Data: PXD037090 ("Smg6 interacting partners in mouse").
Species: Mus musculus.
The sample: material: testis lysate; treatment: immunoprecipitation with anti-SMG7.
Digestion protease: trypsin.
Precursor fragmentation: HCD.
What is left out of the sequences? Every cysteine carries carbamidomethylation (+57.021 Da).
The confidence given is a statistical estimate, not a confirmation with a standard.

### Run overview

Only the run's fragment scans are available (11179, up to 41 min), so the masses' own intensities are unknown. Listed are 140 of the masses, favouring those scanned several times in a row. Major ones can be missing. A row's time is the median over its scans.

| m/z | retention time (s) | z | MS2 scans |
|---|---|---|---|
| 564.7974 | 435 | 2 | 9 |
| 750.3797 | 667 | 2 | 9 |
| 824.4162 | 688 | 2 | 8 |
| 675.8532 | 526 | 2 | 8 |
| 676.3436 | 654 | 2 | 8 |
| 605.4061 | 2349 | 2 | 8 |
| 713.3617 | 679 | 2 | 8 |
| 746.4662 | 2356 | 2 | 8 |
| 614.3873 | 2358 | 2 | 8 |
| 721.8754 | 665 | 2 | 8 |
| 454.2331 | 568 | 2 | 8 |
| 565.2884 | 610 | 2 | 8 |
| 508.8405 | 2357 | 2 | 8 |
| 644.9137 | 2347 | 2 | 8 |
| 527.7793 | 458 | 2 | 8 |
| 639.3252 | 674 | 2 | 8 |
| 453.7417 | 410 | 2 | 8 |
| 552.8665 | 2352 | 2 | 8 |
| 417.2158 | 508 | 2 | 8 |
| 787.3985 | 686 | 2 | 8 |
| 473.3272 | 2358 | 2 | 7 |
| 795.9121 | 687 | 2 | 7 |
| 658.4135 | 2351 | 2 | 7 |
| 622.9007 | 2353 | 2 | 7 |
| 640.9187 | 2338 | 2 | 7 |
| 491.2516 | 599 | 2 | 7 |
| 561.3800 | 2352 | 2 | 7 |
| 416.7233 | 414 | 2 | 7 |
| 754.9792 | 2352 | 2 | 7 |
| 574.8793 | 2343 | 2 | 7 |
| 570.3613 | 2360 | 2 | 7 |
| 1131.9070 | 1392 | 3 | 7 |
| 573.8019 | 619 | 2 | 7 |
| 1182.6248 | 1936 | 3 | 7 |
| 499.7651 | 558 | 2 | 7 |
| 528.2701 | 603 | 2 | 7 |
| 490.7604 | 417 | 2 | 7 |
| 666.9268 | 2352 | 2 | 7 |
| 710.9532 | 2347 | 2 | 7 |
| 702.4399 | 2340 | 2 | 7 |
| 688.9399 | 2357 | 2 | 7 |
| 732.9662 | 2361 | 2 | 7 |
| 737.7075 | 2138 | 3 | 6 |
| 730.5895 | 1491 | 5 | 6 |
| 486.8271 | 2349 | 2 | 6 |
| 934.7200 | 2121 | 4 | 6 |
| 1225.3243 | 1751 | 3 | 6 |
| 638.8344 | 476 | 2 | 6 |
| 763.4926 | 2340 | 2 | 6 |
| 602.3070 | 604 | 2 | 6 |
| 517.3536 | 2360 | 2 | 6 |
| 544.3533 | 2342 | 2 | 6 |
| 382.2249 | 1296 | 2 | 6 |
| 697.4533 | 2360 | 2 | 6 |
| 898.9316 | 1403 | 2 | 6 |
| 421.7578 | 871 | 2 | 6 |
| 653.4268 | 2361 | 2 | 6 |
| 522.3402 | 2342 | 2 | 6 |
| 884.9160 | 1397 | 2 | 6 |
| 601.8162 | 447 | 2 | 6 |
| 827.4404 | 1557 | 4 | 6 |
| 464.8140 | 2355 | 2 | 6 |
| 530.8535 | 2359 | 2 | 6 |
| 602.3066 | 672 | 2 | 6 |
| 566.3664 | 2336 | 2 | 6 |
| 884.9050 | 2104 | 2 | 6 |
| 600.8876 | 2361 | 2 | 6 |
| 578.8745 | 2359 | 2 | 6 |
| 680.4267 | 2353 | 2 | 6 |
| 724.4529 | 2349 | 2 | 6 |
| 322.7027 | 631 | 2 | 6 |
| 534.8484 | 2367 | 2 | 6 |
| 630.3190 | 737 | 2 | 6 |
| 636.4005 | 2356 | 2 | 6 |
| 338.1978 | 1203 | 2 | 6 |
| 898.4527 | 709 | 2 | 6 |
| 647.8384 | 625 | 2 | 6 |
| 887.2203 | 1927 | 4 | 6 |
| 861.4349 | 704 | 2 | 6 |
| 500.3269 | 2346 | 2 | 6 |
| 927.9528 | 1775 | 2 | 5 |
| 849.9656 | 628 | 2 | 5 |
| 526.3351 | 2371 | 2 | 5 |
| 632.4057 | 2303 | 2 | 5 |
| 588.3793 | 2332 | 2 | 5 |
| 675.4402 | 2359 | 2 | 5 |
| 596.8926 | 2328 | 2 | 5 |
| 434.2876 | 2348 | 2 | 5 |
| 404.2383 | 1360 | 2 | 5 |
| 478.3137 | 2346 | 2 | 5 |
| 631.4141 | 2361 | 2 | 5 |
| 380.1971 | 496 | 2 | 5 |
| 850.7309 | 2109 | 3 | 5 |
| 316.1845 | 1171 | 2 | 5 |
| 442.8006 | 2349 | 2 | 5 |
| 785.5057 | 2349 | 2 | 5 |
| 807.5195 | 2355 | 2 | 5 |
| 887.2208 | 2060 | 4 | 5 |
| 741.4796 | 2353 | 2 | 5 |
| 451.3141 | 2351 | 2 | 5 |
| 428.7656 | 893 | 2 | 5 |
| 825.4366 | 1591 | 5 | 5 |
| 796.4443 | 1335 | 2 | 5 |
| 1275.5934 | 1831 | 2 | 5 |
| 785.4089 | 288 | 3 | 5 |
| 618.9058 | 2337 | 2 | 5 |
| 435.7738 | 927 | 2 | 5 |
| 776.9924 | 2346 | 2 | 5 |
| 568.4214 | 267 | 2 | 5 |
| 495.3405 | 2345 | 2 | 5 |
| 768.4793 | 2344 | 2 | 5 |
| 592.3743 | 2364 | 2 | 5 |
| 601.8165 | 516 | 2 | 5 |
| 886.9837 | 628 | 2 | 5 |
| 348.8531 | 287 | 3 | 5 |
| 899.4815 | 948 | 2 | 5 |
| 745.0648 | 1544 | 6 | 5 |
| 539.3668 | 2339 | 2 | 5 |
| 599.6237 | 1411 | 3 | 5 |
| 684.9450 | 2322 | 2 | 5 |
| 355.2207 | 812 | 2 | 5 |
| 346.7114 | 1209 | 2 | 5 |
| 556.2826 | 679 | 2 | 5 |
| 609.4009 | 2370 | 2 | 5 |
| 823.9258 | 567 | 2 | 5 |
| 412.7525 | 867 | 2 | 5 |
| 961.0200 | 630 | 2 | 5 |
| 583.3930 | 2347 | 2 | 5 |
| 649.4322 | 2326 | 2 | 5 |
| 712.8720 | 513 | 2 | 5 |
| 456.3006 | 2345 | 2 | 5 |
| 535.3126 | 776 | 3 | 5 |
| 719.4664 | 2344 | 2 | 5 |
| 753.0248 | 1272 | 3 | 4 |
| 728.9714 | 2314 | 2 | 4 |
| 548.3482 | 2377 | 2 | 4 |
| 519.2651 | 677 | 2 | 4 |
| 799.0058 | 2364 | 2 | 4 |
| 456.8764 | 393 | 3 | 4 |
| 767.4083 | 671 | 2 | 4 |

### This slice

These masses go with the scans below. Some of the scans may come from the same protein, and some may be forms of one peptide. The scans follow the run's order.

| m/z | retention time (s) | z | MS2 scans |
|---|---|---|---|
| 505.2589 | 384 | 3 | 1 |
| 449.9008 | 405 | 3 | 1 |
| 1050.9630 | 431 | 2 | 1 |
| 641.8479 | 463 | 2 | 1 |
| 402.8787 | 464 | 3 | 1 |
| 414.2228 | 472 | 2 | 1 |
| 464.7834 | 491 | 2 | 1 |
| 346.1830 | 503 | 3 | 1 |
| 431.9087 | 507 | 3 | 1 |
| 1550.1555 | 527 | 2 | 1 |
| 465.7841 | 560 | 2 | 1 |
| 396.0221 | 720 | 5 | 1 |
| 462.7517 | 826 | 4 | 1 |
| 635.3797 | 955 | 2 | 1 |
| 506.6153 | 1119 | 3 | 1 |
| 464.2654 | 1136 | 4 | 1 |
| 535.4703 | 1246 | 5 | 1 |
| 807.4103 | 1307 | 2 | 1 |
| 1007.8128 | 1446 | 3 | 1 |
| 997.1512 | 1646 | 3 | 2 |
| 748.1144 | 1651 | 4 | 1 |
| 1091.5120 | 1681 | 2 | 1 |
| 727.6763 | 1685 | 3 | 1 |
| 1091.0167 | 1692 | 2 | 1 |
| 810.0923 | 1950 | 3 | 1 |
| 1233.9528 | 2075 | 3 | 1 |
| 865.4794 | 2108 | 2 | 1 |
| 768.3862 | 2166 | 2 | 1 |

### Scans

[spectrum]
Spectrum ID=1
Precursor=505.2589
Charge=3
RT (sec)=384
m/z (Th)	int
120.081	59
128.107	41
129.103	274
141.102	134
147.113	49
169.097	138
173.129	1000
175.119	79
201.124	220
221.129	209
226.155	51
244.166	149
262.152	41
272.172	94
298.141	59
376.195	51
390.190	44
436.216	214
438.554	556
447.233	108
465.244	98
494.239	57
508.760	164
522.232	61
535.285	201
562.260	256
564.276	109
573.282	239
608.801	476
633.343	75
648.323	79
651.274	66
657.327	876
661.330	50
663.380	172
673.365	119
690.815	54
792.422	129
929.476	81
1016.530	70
Possible peptides:
- TVPAESHEKVSSSR 0.99
Interpreted peaks:
a2 173.129
y12^2 657.327
y12^3 438.554
y11^2 608.801
y10^2 573.282
b2 201.124
y4 436.216
y5 535.285
y6 663.380
y9^2 508.760
internal PA 169.097
internal PA-CO 141.102
y7 792.422
y10-H2O^2 564.276
y8^2 465.244
y8 929.476
y1 175.119
y12-H2O^2 648.323
internal PAESHE 651.274
internal PAESH 522.232
internal PAE 298.141
b13-H2O^2 661.330
y2 262.152

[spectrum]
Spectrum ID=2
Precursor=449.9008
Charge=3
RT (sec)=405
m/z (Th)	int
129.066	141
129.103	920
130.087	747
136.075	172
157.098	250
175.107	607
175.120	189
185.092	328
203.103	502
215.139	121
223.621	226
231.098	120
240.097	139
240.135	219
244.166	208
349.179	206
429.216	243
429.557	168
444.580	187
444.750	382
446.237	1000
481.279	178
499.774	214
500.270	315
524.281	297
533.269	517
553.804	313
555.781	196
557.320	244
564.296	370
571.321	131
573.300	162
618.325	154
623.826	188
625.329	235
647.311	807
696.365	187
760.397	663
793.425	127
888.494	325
Possible peptides:
- TTEQKLNSPSSR 0.99
Interpreted peaks:
y4 446.237
y6 647.311
y7 760.397
a2 175.107
y5 533.269
b2 203.103
y8^2 444.750
y10-H2O^2 564.296
b2-H2O 185.092
y8 888.494
y9-NH3^2 500.270
y4-NH3 429.216
y4^2 223.621
y9-H2O^2 499.774
y3 349.179
y1 175.120
y11^2 623.826
y10^2 573.300
internal TE 231.098

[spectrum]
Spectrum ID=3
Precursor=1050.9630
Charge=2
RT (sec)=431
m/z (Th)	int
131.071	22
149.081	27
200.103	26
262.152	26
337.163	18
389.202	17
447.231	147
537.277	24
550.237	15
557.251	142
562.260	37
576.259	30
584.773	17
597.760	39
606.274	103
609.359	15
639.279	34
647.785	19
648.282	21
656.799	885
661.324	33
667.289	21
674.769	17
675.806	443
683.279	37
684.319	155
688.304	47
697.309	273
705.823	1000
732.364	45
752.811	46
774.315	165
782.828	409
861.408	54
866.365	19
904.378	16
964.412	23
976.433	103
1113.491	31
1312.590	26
Possible peptides: no reliable match

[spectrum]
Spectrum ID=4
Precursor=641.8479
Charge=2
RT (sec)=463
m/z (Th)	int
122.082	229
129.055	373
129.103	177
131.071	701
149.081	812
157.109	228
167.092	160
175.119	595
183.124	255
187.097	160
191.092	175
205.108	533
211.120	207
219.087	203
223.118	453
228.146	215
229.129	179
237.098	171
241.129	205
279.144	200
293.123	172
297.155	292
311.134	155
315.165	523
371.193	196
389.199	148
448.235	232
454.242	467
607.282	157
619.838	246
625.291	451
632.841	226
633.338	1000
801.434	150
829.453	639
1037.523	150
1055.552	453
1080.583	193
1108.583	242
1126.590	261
Possible peptides:
- RAPEPTTAAAAAR 0.99
Interpreted peaks:
precursor-NH3^2 633.338
y9 829.453
y1 175.119
internal TAAA 315.165
b4 454.242
y11 1055.552
y12 1126.590
b12 1108.583
b9^2 448.235
y1-H2O 157.109
precursor-H2O^2 632.841
b2 228.146
b2-NH3 211.120
internal PTTA 371.193
a12 1080.583
y2-NH3 229.129

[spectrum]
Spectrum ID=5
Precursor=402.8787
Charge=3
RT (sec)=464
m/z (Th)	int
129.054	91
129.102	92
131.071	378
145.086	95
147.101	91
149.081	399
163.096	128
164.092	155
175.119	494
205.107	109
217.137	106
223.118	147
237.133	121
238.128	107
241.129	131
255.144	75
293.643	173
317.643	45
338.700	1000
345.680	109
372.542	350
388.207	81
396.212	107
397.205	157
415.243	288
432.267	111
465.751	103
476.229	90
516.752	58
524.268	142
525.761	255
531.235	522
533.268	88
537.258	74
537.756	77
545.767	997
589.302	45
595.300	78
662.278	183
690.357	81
Possible peptides:
- VCRDMITRR 0.99
Interpreted peaks:
y5^2 338.700
y8-NH3^2 545.767
b4 531.235
y1 175.119
y3-NH3 415.243
b5 662.278
precursor-NH3^3 397.205
y3 432.267
y6^2 396.212
y7-NH3^2 465.751
a3 388.207
b8^2 516.752

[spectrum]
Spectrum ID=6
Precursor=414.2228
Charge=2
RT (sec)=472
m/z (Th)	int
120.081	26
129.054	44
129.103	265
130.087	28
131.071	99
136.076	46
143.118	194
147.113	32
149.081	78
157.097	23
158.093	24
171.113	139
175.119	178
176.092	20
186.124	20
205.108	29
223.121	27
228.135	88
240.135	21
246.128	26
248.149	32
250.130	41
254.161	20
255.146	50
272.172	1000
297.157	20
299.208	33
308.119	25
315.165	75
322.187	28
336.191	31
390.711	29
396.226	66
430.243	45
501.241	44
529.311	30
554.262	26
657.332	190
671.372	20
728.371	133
Possible peptides:
- VAGVNDPR 0.99
Interpreted peaks:
y2 272.172
internal GV-CO 129.103
a2 143.118
y6 657.332
y1 175.119
b2 171.113
y7 728.371
b3 228.135
y2-NH3 255.146
y4 501.241
y1-NH3 158.093
internal GV 157.097
y2-H2O 254.161

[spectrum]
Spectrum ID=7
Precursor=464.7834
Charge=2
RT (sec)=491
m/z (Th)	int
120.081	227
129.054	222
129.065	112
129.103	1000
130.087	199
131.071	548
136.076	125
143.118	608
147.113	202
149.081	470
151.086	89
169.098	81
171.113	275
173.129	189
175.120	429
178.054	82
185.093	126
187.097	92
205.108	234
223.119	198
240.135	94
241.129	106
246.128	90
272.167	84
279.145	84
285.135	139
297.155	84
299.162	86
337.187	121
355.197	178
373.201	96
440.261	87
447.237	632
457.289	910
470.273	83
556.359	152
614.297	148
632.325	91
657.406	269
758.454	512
Possible peptides:
- GITTVPGKR 0.99
Interpreted peaks:
y4 457.289
a2 143.118
y7 758.454
y1 175.120
b2 171.113
y6 657.406
b4-H2O 355.197
y5 556.359
y4-NH3 440.261

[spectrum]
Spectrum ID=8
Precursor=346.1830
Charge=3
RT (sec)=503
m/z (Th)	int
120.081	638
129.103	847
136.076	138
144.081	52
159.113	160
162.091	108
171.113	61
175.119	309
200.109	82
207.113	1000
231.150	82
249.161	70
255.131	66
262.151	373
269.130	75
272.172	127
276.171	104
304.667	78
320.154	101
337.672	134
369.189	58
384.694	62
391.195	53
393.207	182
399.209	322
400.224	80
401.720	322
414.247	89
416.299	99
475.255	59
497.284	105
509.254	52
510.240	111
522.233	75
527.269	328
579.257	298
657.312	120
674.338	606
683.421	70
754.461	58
Possible peptides:
- SFKFQHSR 0.99
Interpreted peaks:
a2 207.113
immonium F 120.081
y5 674.338
y2 262.151
y4 527.269
y3 399.209
y6^2 401.720
y1 175.119
y6-NH3^2 393.207
y5^2 337.672
y5-NH3 657.312
y4-NH3 510.240
internal FK 276.171
y3^2 200.109
y4-H2O^2 255.131
y7^2 475.255
y4-H2O 509.254

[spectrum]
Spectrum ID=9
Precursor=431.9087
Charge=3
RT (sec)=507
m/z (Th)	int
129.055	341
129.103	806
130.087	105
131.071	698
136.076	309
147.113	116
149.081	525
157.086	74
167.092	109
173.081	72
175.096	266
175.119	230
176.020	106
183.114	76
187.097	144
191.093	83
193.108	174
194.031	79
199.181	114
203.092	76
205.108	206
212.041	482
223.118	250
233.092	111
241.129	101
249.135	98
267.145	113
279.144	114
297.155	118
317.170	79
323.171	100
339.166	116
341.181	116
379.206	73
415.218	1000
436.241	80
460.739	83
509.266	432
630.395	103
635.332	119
Possible peptides:
- MKIEEVKSTTK 0.60
- anything else 0.40
Interpreted peaks:
y1-H2O 129.103
y1 147.113
y1-NH3 130.087
y4 436.241

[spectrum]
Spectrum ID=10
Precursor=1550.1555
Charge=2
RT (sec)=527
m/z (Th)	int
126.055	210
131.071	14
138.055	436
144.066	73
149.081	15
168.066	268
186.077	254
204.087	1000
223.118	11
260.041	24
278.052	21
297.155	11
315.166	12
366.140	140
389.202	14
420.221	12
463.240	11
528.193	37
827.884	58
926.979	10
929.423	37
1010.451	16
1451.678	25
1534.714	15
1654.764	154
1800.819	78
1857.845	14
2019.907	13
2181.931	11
Possible peptides: no reliable match

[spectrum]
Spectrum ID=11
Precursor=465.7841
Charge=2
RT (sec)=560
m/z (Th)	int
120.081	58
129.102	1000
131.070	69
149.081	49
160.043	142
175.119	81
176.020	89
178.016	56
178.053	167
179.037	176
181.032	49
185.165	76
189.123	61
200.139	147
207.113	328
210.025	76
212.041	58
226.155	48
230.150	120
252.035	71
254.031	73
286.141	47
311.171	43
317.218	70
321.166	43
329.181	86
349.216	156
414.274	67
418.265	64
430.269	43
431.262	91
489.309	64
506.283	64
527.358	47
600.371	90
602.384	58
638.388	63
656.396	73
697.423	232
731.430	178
Possible peptides:
- AKELATKLG 0.99
Interpreted peaks:
y7 731.430
b2 200.139
b3 329.181
y3 317.218
y4 418.265
y2 189.123
y6 602.384
b3-H2O 311.171
y8^2 430.269

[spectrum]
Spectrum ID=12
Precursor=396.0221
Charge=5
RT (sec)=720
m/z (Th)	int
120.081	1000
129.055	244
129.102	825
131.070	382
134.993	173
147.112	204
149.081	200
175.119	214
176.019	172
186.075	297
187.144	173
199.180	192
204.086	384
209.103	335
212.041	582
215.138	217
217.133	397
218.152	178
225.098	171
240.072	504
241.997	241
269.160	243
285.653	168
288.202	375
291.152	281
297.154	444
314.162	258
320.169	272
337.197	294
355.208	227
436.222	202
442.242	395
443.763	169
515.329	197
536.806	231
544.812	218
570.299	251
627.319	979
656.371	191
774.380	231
Possible peptides:
- KAHLGTALKANPFGGASHAK 0.90
Interpreted peaks:
immonium F 120.081
y7 627.319
y1-H2O 129.102
b4-NH3^2 217.133
y4 442.242
internal AH 209.103
b3 337.197
y9^3 291.152
b3-NH3 320.169
y7^2 314.162
y6 570.299
y8 774.380
y3 355.208
b11-NH3^2 544.812
y1 147.112
y9^2 436.222
y2 218.152
internal SH 225.098
y6^2 285.653

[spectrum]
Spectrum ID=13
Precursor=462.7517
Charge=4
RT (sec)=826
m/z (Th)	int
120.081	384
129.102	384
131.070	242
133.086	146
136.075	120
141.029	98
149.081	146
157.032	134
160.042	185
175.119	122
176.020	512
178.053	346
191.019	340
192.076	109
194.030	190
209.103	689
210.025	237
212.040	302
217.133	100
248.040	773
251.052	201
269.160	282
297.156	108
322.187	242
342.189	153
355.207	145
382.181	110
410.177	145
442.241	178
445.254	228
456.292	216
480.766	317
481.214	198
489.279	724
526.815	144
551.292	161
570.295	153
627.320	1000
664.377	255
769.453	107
Against scan 12, this peptide measures about 128.10 Da lighter. The peaks in common include scan 12's y3, y4, y6 and y7. Moved by the same mass: scan 12's b3 to 209.103 (b2 here).
Possible peptides:
- AHLGTALKANPFGGASHAK 0.99
Interpreted peaks:
y7 627.320
b10^2 489.279
b2 209.103
immonium F 120.081
y1-H2O 129.102
b10-NH3^2 480.766
b7 664.377
b3 322.187
y4 442.241
b6 551.292
y6 570.295
y3 355.207

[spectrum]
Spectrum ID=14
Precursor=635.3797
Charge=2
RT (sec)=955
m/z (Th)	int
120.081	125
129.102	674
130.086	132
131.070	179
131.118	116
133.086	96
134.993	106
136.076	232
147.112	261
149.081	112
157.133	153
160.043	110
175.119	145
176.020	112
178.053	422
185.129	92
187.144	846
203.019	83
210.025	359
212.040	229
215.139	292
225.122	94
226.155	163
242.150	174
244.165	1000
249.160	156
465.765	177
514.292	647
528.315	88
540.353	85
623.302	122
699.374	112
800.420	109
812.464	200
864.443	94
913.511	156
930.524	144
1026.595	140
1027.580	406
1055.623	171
Possible peptides:
- TLNSAANKLIPK 0.90
Interpreted peaks:
y2 244.165
a2 187.144
y1-H2O 129.102
b2 215.139
y1 147.112
y10 1055.623
y2-H2O 226.155
b9 913.511
b10 1026.595
y1-NH3 130.086
b8 800.420
y10^2 528.315

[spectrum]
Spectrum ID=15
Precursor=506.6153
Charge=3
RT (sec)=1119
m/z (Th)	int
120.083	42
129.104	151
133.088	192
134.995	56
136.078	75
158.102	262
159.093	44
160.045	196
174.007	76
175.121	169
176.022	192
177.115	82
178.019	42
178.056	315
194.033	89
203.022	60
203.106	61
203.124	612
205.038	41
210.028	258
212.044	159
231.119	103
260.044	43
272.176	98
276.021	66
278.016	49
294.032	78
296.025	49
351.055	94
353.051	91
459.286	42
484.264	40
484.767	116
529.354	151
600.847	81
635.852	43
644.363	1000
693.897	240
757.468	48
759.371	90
Possible peptides:
- MVSGETRLDLLQR 0.90
Interpreted peaks:
y11^2 644.363
a2 203.124
y12^2 693.897
y1 175.121
y4 529.354
b2 231.119
y10^2 600.847
y6 757.468
y11-NH3^2 635.852

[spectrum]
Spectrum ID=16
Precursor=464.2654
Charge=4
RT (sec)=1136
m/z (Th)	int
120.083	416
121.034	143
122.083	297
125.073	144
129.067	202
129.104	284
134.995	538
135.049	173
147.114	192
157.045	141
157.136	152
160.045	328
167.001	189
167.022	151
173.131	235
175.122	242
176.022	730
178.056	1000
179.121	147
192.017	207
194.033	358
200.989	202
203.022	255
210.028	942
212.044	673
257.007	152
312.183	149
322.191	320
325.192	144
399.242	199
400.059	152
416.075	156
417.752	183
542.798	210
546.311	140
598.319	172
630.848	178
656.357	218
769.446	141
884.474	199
Possible peptides:
- LASAVLSQSLDLSEKHR 0.90
Interpreted peaks:
y1 175.122
y5 656.357
y9^2 542.798
y7 884.474
y10-NH3^2 598.319
a2 157.136
y2 312.183
b4-H2O 325.192
y6 769.446

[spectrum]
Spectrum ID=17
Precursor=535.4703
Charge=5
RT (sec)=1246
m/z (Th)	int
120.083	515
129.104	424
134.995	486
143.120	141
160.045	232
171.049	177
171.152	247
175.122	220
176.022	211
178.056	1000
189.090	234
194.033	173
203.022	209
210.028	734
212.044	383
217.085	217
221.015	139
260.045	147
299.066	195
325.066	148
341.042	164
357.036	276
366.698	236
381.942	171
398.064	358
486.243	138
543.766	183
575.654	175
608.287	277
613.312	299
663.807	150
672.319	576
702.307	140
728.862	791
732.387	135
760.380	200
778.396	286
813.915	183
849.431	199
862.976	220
Possible peptides:
- SQRPSGFSEAAVLQEIRDHCTER 0.90
Interpreted peaks:
y11^2 728.862
y10^2 672.319
immonium F 120.083
b6 613.312
y12^2 778.396
y9^2 608.287
y1 175.122
b7 760.380
y14^2 849.431
y13^2 813.915
y8^2 543.766
y10-NH3^2 663.807
y5 702.307
y11^3 486.243
a7 732.387

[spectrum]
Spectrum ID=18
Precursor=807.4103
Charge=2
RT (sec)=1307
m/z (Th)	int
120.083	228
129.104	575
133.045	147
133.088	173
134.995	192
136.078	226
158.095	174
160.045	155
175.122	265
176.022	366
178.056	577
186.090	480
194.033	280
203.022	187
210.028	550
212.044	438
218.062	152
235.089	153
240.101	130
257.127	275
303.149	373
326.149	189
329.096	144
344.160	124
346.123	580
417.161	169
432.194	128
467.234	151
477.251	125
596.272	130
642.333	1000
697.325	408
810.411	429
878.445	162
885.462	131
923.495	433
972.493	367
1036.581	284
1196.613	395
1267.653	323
Possible peptides:
- NAASANISGSVPLEHF 0.90
Interpreted peaks:
b7 642.333
b2 186.090
y7-H2O 810.411
y2 303.149
b11 972.493
b3 257.127
immonium F 120.083
b4-H2O 326.149
a2 158.095
y8 885.462
b3-NH3 240.101
y3 432.194
internal PLEH 477.251
b4 344.160
Looks chimeric with: CGQACLLLTEYER [z=2] - y1 175.122, b2 218.062, b3 346.123, b4 417.161, y3 467.234, y4 596.272, y5 697.325, y7 923.495, y8 1036.581, y9 1196.613, y10 1267.653

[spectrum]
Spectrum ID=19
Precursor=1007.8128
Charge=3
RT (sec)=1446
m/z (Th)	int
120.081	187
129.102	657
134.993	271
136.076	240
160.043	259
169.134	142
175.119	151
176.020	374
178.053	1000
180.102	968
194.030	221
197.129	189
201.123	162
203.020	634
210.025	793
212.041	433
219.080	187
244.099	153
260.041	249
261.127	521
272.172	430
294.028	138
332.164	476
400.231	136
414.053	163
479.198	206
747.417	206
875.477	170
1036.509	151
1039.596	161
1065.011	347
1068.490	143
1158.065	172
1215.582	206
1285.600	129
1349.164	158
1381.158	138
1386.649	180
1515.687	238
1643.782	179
Possible peptides:
- LM(ox)AM(ox)IDSVGPMTVKETCSYQSFLQPR 0.99
Interpreted peaks:
b2 261.127
b3 332.164
y2 272.172
y18^2 1065.011
immonium Y 136.076
y12 1515.687
y6 747.417
b4 479.198
y21^2 1215.582
b2-CH4SO 197.129
immonium F 120.081
y11 1386.649
y13 1643.782
y20^2 1158.065
y7 875.477
y1 175.119
y17^2 1036.509
y24^2 1381.158
y3 400.231
y10 1285.600

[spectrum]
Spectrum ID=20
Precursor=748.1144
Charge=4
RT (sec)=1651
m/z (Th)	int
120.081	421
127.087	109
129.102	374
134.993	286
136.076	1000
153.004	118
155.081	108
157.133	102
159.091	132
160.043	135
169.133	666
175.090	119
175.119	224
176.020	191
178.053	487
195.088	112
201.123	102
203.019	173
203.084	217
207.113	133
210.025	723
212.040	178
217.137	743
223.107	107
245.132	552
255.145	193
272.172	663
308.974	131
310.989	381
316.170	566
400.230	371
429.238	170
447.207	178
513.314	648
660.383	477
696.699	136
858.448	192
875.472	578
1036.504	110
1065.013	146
Compared with scan 19, this peptide measures about 31.99 Da lighter. Recurring here: scan 19's y1, y2, y3, y7, y17^2 and y18^2. Moved by the same mass: that scan's b4 to 447.207.
Possible peptides:
- LMAMIDSVGPMTVKETCSYQSFLQPR 0.90
Interpreted peaks:
immonium Y 136.076
a2 217.137
y2 272.172
y4 513.314
y7 875.472
b3 316.170
b2 245.132
y5 660.383
immonium F 120.081
y3 400.230
y1 175.119
internal MA 203.084
y2-NH3 255.145
y7-NH3 858.448
b4 447.207
y7-H2O^2 429.238
y18^2 1065.013
internal MA-CO 175.090
y17^2 1036.504
internal GP-CO 127.087
internal GP 155.081
internal TV 201.123

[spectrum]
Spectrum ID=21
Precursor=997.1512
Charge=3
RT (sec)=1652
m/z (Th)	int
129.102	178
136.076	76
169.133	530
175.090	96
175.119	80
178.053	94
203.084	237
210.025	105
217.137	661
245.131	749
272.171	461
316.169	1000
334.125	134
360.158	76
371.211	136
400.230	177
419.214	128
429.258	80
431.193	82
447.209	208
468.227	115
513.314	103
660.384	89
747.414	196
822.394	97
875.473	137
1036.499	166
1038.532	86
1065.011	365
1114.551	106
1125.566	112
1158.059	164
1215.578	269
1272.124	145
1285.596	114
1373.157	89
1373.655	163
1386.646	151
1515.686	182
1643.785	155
Same neutral mass as scan 20, at another charge and at about the same time. Shared peaks include scan 20's y1, y2, y3, y4, y5, y7, y17^2 and y18^2.
Possible peptides:
- LMAMIDSVGPMTVKETCSYQSFLQPR 0.99
Interpreted peaks:
b3 316.169
b2 245.131
a2 217.137
y2 272.171
y18^2 1065.011
y21^2 1215.578
internal MA 203.084
b4 447.209
y6 747.414
y12 1515.686
y3 400.230
y17^2 1036.499
y20^2 1158.059
y24^2 13C 1373.655
y13 1643.785
y11 1386.646
y22^2 1272.124
y7 875.473
internal MAM 334.125
a4 419.214
y10 1285.596
y9 1125.566
y19^2 1114.551
y4 513.314
y13^2 822.394
internal MA-CO 175.090
y5 660.384
y24^2 1373.157
y8 1038.532
internal AMID 431.193
y1 175.119
immonium Y 136.076
internal MID 360.158

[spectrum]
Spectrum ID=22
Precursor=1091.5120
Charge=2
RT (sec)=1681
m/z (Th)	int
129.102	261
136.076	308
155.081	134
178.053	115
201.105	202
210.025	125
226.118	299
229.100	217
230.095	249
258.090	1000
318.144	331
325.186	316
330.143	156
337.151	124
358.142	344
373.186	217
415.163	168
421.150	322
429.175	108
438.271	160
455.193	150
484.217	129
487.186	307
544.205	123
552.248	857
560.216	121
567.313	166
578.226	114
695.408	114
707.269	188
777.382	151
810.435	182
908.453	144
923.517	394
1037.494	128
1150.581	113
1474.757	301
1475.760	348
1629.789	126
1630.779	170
Possible peptides:
- YGPMEEPQVIEKDLPCYL with an M+1 precursor 0.85
- YGPMEEPQ(deam)VIEKDLPCYL 0.05
The extra dalton could be deamidation or an isotope peak.
Interpreted peaks for the leading candidate:
y4 552.248
y12 13C 1475.760
internal PME 358.142
b3 318.144
internal PCY 421.150
internal PQV 325.186
immonium Y 136.076
internal PMEE 487.186
y12 1474.757
b6 707.269
b14 13C 1630.779
internal GPME 415.163
internal PQVIE 567.313
internal PQVI 438.271
y3 455.193
y7 908.453
y8 1037.494
b14 1629.789
b5-H2O 560.216
internal PQVIEK 695.408
b5 578.226
y9 1150.581

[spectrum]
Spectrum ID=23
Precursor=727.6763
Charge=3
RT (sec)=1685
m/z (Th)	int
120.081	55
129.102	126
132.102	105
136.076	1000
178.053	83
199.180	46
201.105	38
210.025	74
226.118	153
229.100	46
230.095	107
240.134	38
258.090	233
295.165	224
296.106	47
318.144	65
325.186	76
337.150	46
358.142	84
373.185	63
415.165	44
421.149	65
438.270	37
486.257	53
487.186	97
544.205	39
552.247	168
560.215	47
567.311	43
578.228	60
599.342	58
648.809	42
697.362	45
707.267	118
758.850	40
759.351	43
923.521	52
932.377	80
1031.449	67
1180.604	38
Possible peptides:
- YGPMEEPQVIEKDLPCYL 0.99
Interpreted peaks:
immonium Y 136.076
internal PC 258.090
y2 295.165
y4 552.247
internal PQ 226.118
b6 707.267
internal PC-CO 230.095
y1 132.102
internal PMEE 487.186
internal PME 358.142
b8 932.377
internal PQV 325.186
b9 1031.449
b3 318.144
b5 578.228
internal IEKD 486.257
b5-H2O 560.215
internal PM 229.100
internal GPME 415.165
b13^2 13C 759.351
internal PQVIE 567.311
b13^2 758.850
internal PM-CO 201.105
internal PQVI 438.270

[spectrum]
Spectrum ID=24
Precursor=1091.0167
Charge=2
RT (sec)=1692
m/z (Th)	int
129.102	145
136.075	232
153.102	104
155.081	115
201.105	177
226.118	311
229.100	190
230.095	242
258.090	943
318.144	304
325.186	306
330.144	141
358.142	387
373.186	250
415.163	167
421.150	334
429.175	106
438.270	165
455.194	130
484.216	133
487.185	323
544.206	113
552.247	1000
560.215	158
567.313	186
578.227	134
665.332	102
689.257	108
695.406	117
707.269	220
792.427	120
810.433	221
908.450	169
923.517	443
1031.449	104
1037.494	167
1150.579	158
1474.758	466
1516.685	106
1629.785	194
The same neutral mass as scan 23, in a different charge state and at about the same time. Shared peaks include that scan's b3, b5, b6, b9 and y4.
Possible peptides:
- YGPMEEPQVIEKDLPCYL 0.99
Interpreted peaks:
y4 552.247
y12 1474.758
internal PME 358.142
internal PCY 421.150
internal PMEE 487.185
internal PQV 325.186
b3 318.144
immonium Y 136.075
b6 707.269
b14 1629.785
internal PQVIE 567.313
y7 908.450
internal GPME 415.163
y8 1037.494
internal PQVI 438.270
b5-H2O 560.215
y9 1150.579
b5 578.227
y3 455.194
internal PQVIEK 695.406
b6-H2O 689.257
b13 1516.685
b9 1031.449
y5 665.332

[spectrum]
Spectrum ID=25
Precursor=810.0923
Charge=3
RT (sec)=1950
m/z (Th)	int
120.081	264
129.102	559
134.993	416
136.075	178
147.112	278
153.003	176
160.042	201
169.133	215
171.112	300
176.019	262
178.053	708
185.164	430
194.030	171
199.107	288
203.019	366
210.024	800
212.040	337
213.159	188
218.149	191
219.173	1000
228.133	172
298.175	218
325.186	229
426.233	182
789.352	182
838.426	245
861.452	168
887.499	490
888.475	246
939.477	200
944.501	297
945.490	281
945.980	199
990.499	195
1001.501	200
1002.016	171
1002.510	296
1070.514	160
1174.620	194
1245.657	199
Possible peptides:
- TPVQLDLGDMLAALEKQQQAMK 0.99
Interpreted peaks:
y1-H2O 129.102
a2 171.112
y18^2 13C 1002.510
b2 199.107
y1 147.112
internal PVQ 325.186
b3 298.175
b9 939.477
y11 1245.657
y8 990.499
y10 1174.620
b4 426.233
y18^2 1002.016
y7 861.452
b10 1070.514

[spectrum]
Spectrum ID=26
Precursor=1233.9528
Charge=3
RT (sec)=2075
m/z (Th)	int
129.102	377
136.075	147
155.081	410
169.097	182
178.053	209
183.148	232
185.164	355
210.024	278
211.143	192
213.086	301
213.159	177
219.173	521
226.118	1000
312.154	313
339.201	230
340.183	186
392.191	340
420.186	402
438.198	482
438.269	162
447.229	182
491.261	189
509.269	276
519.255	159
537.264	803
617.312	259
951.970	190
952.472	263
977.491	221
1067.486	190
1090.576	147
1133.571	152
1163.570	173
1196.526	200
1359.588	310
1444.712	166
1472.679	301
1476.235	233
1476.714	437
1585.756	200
Possible peptides:
- LVPGAPDVPTEILQEVDQNVILYEECNEM(ox)LKK 0.90
Interpreted peaks:
y1-H2O 129.102
a2 185.164
y10 1359.588
y11 1472.679
y12 1585.756
y9 1196.526
y8 1067.486
b2 213.159
b5 438.269
immonium Y 136.075

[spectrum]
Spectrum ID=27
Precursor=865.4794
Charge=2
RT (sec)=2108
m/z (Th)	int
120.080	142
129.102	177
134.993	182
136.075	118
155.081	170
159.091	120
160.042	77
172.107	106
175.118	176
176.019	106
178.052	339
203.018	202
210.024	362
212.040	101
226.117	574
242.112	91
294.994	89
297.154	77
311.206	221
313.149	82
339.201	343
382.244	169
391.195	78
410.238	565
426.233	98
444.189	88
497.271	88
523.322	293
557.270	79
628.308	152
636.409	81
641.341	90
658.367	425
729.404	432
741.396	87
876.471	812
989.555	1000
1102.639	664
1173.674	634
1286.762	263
Possible peptides:
- MSPGALAIIFAPCLLR 0.99
Interpreted peaks:
y8 989.555
y7 876.471
y9 1102.639
y10 1173.674
internal PGA 226.117
internal PGALA 410.238
y6 729.404
y5 658.367
internal PGAL 339.201
internal PGALAI 523.322
y11 1286.762
y1 175.118
internal PG 155.081
b7 628.308
immonium F 120.080
internal SPG 242.112
y5-NH3 641.341
b5 444.189
b8 741.396
internal SPGA 313.149
b6 557.270

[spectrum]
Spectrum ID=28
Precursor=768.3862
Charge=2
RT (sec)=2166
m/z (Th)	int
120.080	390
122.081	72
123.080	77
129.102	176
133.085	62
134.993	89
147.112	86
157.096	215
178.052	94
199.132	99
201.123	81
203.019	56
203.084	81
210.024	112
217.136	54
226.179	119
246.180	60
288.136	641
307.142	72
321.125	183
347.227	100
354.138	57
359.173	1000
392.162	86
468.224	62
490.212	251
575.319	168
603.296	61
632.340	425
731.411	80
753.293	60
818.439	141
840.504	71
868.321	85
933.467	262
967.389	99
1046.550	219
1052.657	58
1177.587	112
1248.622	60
Possible peptides:
- (carb)-LMAMIDSVGPMTVK 0.90
Interpreted peaks:
b3 359.173
b2 288.136
y6 632.340
y9 933.467
b4 490.212
y10 1046.550
b1 157.096
a1 129.102
y5 575.319
y8 818.439
y11 1177.587
y3 347.227
y1 147.112
internal MA 203.084
internal TV 201.123
y7 731.411
b5 603.296
y12 1248.622
y2 246.180

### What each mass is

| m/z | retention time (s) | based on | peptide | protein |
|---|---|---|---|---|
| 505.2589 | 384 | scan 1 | TVPAESHEKVSSSR | Myo9b |
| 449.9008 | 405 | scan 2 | TTEQKLNSPSSR | Lig3 |
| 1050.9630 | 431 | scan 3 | unknown | - |
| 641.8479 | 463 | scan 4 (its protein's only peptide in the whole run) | RAPEPTTAAAAAR | Cypt12 (rests on one peptide) |
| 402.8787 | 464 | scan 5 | VCRDMITRR | Pabpc1 |
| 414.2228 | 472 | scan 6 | VAGVNDPR | Irgc |
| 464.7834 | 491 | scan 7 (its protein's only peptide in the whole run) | GITTVPGKR | Lypd10 (rests on one peptide) |
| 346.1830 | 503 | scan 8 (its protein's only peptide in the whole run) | SFKFQHSR | RBR-type E3 ubiquitin transferase (A0ABJ3HP09) (rests on one peptide) |
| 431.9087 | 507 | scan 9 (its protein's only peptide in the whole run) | MKIEEVKSTTK (uncertain) | Ruvbl1, if the peptide is right (rests on one peptide) |
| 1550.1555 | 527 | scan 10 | unknown | - |
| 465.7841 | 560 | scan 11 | AKELATKLG | Rpl7a |
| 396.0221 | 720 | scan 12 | KAHLGTALKANPFGGASHAK | Rps23 |
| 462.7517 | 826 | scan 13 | AHLGTALKANPFGGASHAK | Rps23 |
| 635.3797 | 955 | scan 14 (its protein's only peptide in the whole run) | TLNSAANKLIPK | Rufy3 (rests on one peptide) |
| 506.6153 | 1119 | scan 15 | MVSGETRLDLLQR | Ldhc |
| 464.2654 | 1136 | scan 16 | LASAVLSQSLDLSEKHR | Myo9b |
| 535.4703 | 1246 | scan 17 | SQRPSGFSEAAVLQEIRDHCTER | Irgc |
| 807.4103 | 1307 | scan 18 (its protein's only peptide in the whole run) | NAASANISGSVPLEHF | Aqp7 (rests on one peptide) |
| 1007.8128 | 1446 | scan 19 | LM(ox)AM(ox)IDSVGPMTVKETCSYQSFLQPR | Tex101 |
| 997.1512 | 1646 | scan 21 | LMAMIDSVGPMTVKETCSYQSFLQPR | Tex101 |
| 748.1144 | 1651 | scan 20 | LMAMIDSVGPMTVKETCSYQSFLQPR | Tex101 |
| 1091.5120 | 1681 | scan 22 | YGPMEEPQVIEKDLPCYL with an M+1 precursor | Gpx4 |
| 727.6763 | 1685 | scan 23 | YGPMEEPQVIEKDLPCYL | Gpx4 |
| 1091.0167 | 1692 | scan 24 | YGPMEEPQVIEKDLPCYL | Gpx4 |
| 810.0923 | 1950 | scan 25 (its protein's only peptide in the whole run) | TPVQLDLGDMLAALEKQQQAMK | Secisbp2l (rests on one peptide) |
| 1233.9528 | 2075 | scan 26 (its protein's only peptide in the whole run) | LVPGAPDVPTEILQEVDQNVILYEECNEM(ox)LKK | Prss42 (rests on one peptide) |
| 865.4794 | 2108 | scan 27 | MSPGALAIIFAPCLLR | Myo9b |
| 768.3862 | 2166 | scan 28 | (carb)-LMAMIDSVGPMTVK | Tex101 |

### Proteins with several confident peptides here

- Scans 1, 16 and 27: 3 peptides of Unconventional myosin-IXb (Myo9b, Q9QY06). These scans cover residues 1123-1136, 1294-1310 and 1799-1814 of its 2114 residues.
- Scans 6 and 17: 2 peptides of Immunity related GTPase cinema (Irgc, D3Z720). These scans cover residues 177-199 and 202-209 of its 463 residues.
- Scans 12 and 13: 2 peptides of Small ribosomal subunit protein uS12 (Rps23, P62267). These scans cover residues 29-48 of its 143 residues.
- Scans 19, 20, 21 and 28: 2 peptides of Testis-expressed protein 101 (Tex101, Q9JMI7). These scans cover residues 194-219 of its 250 residues.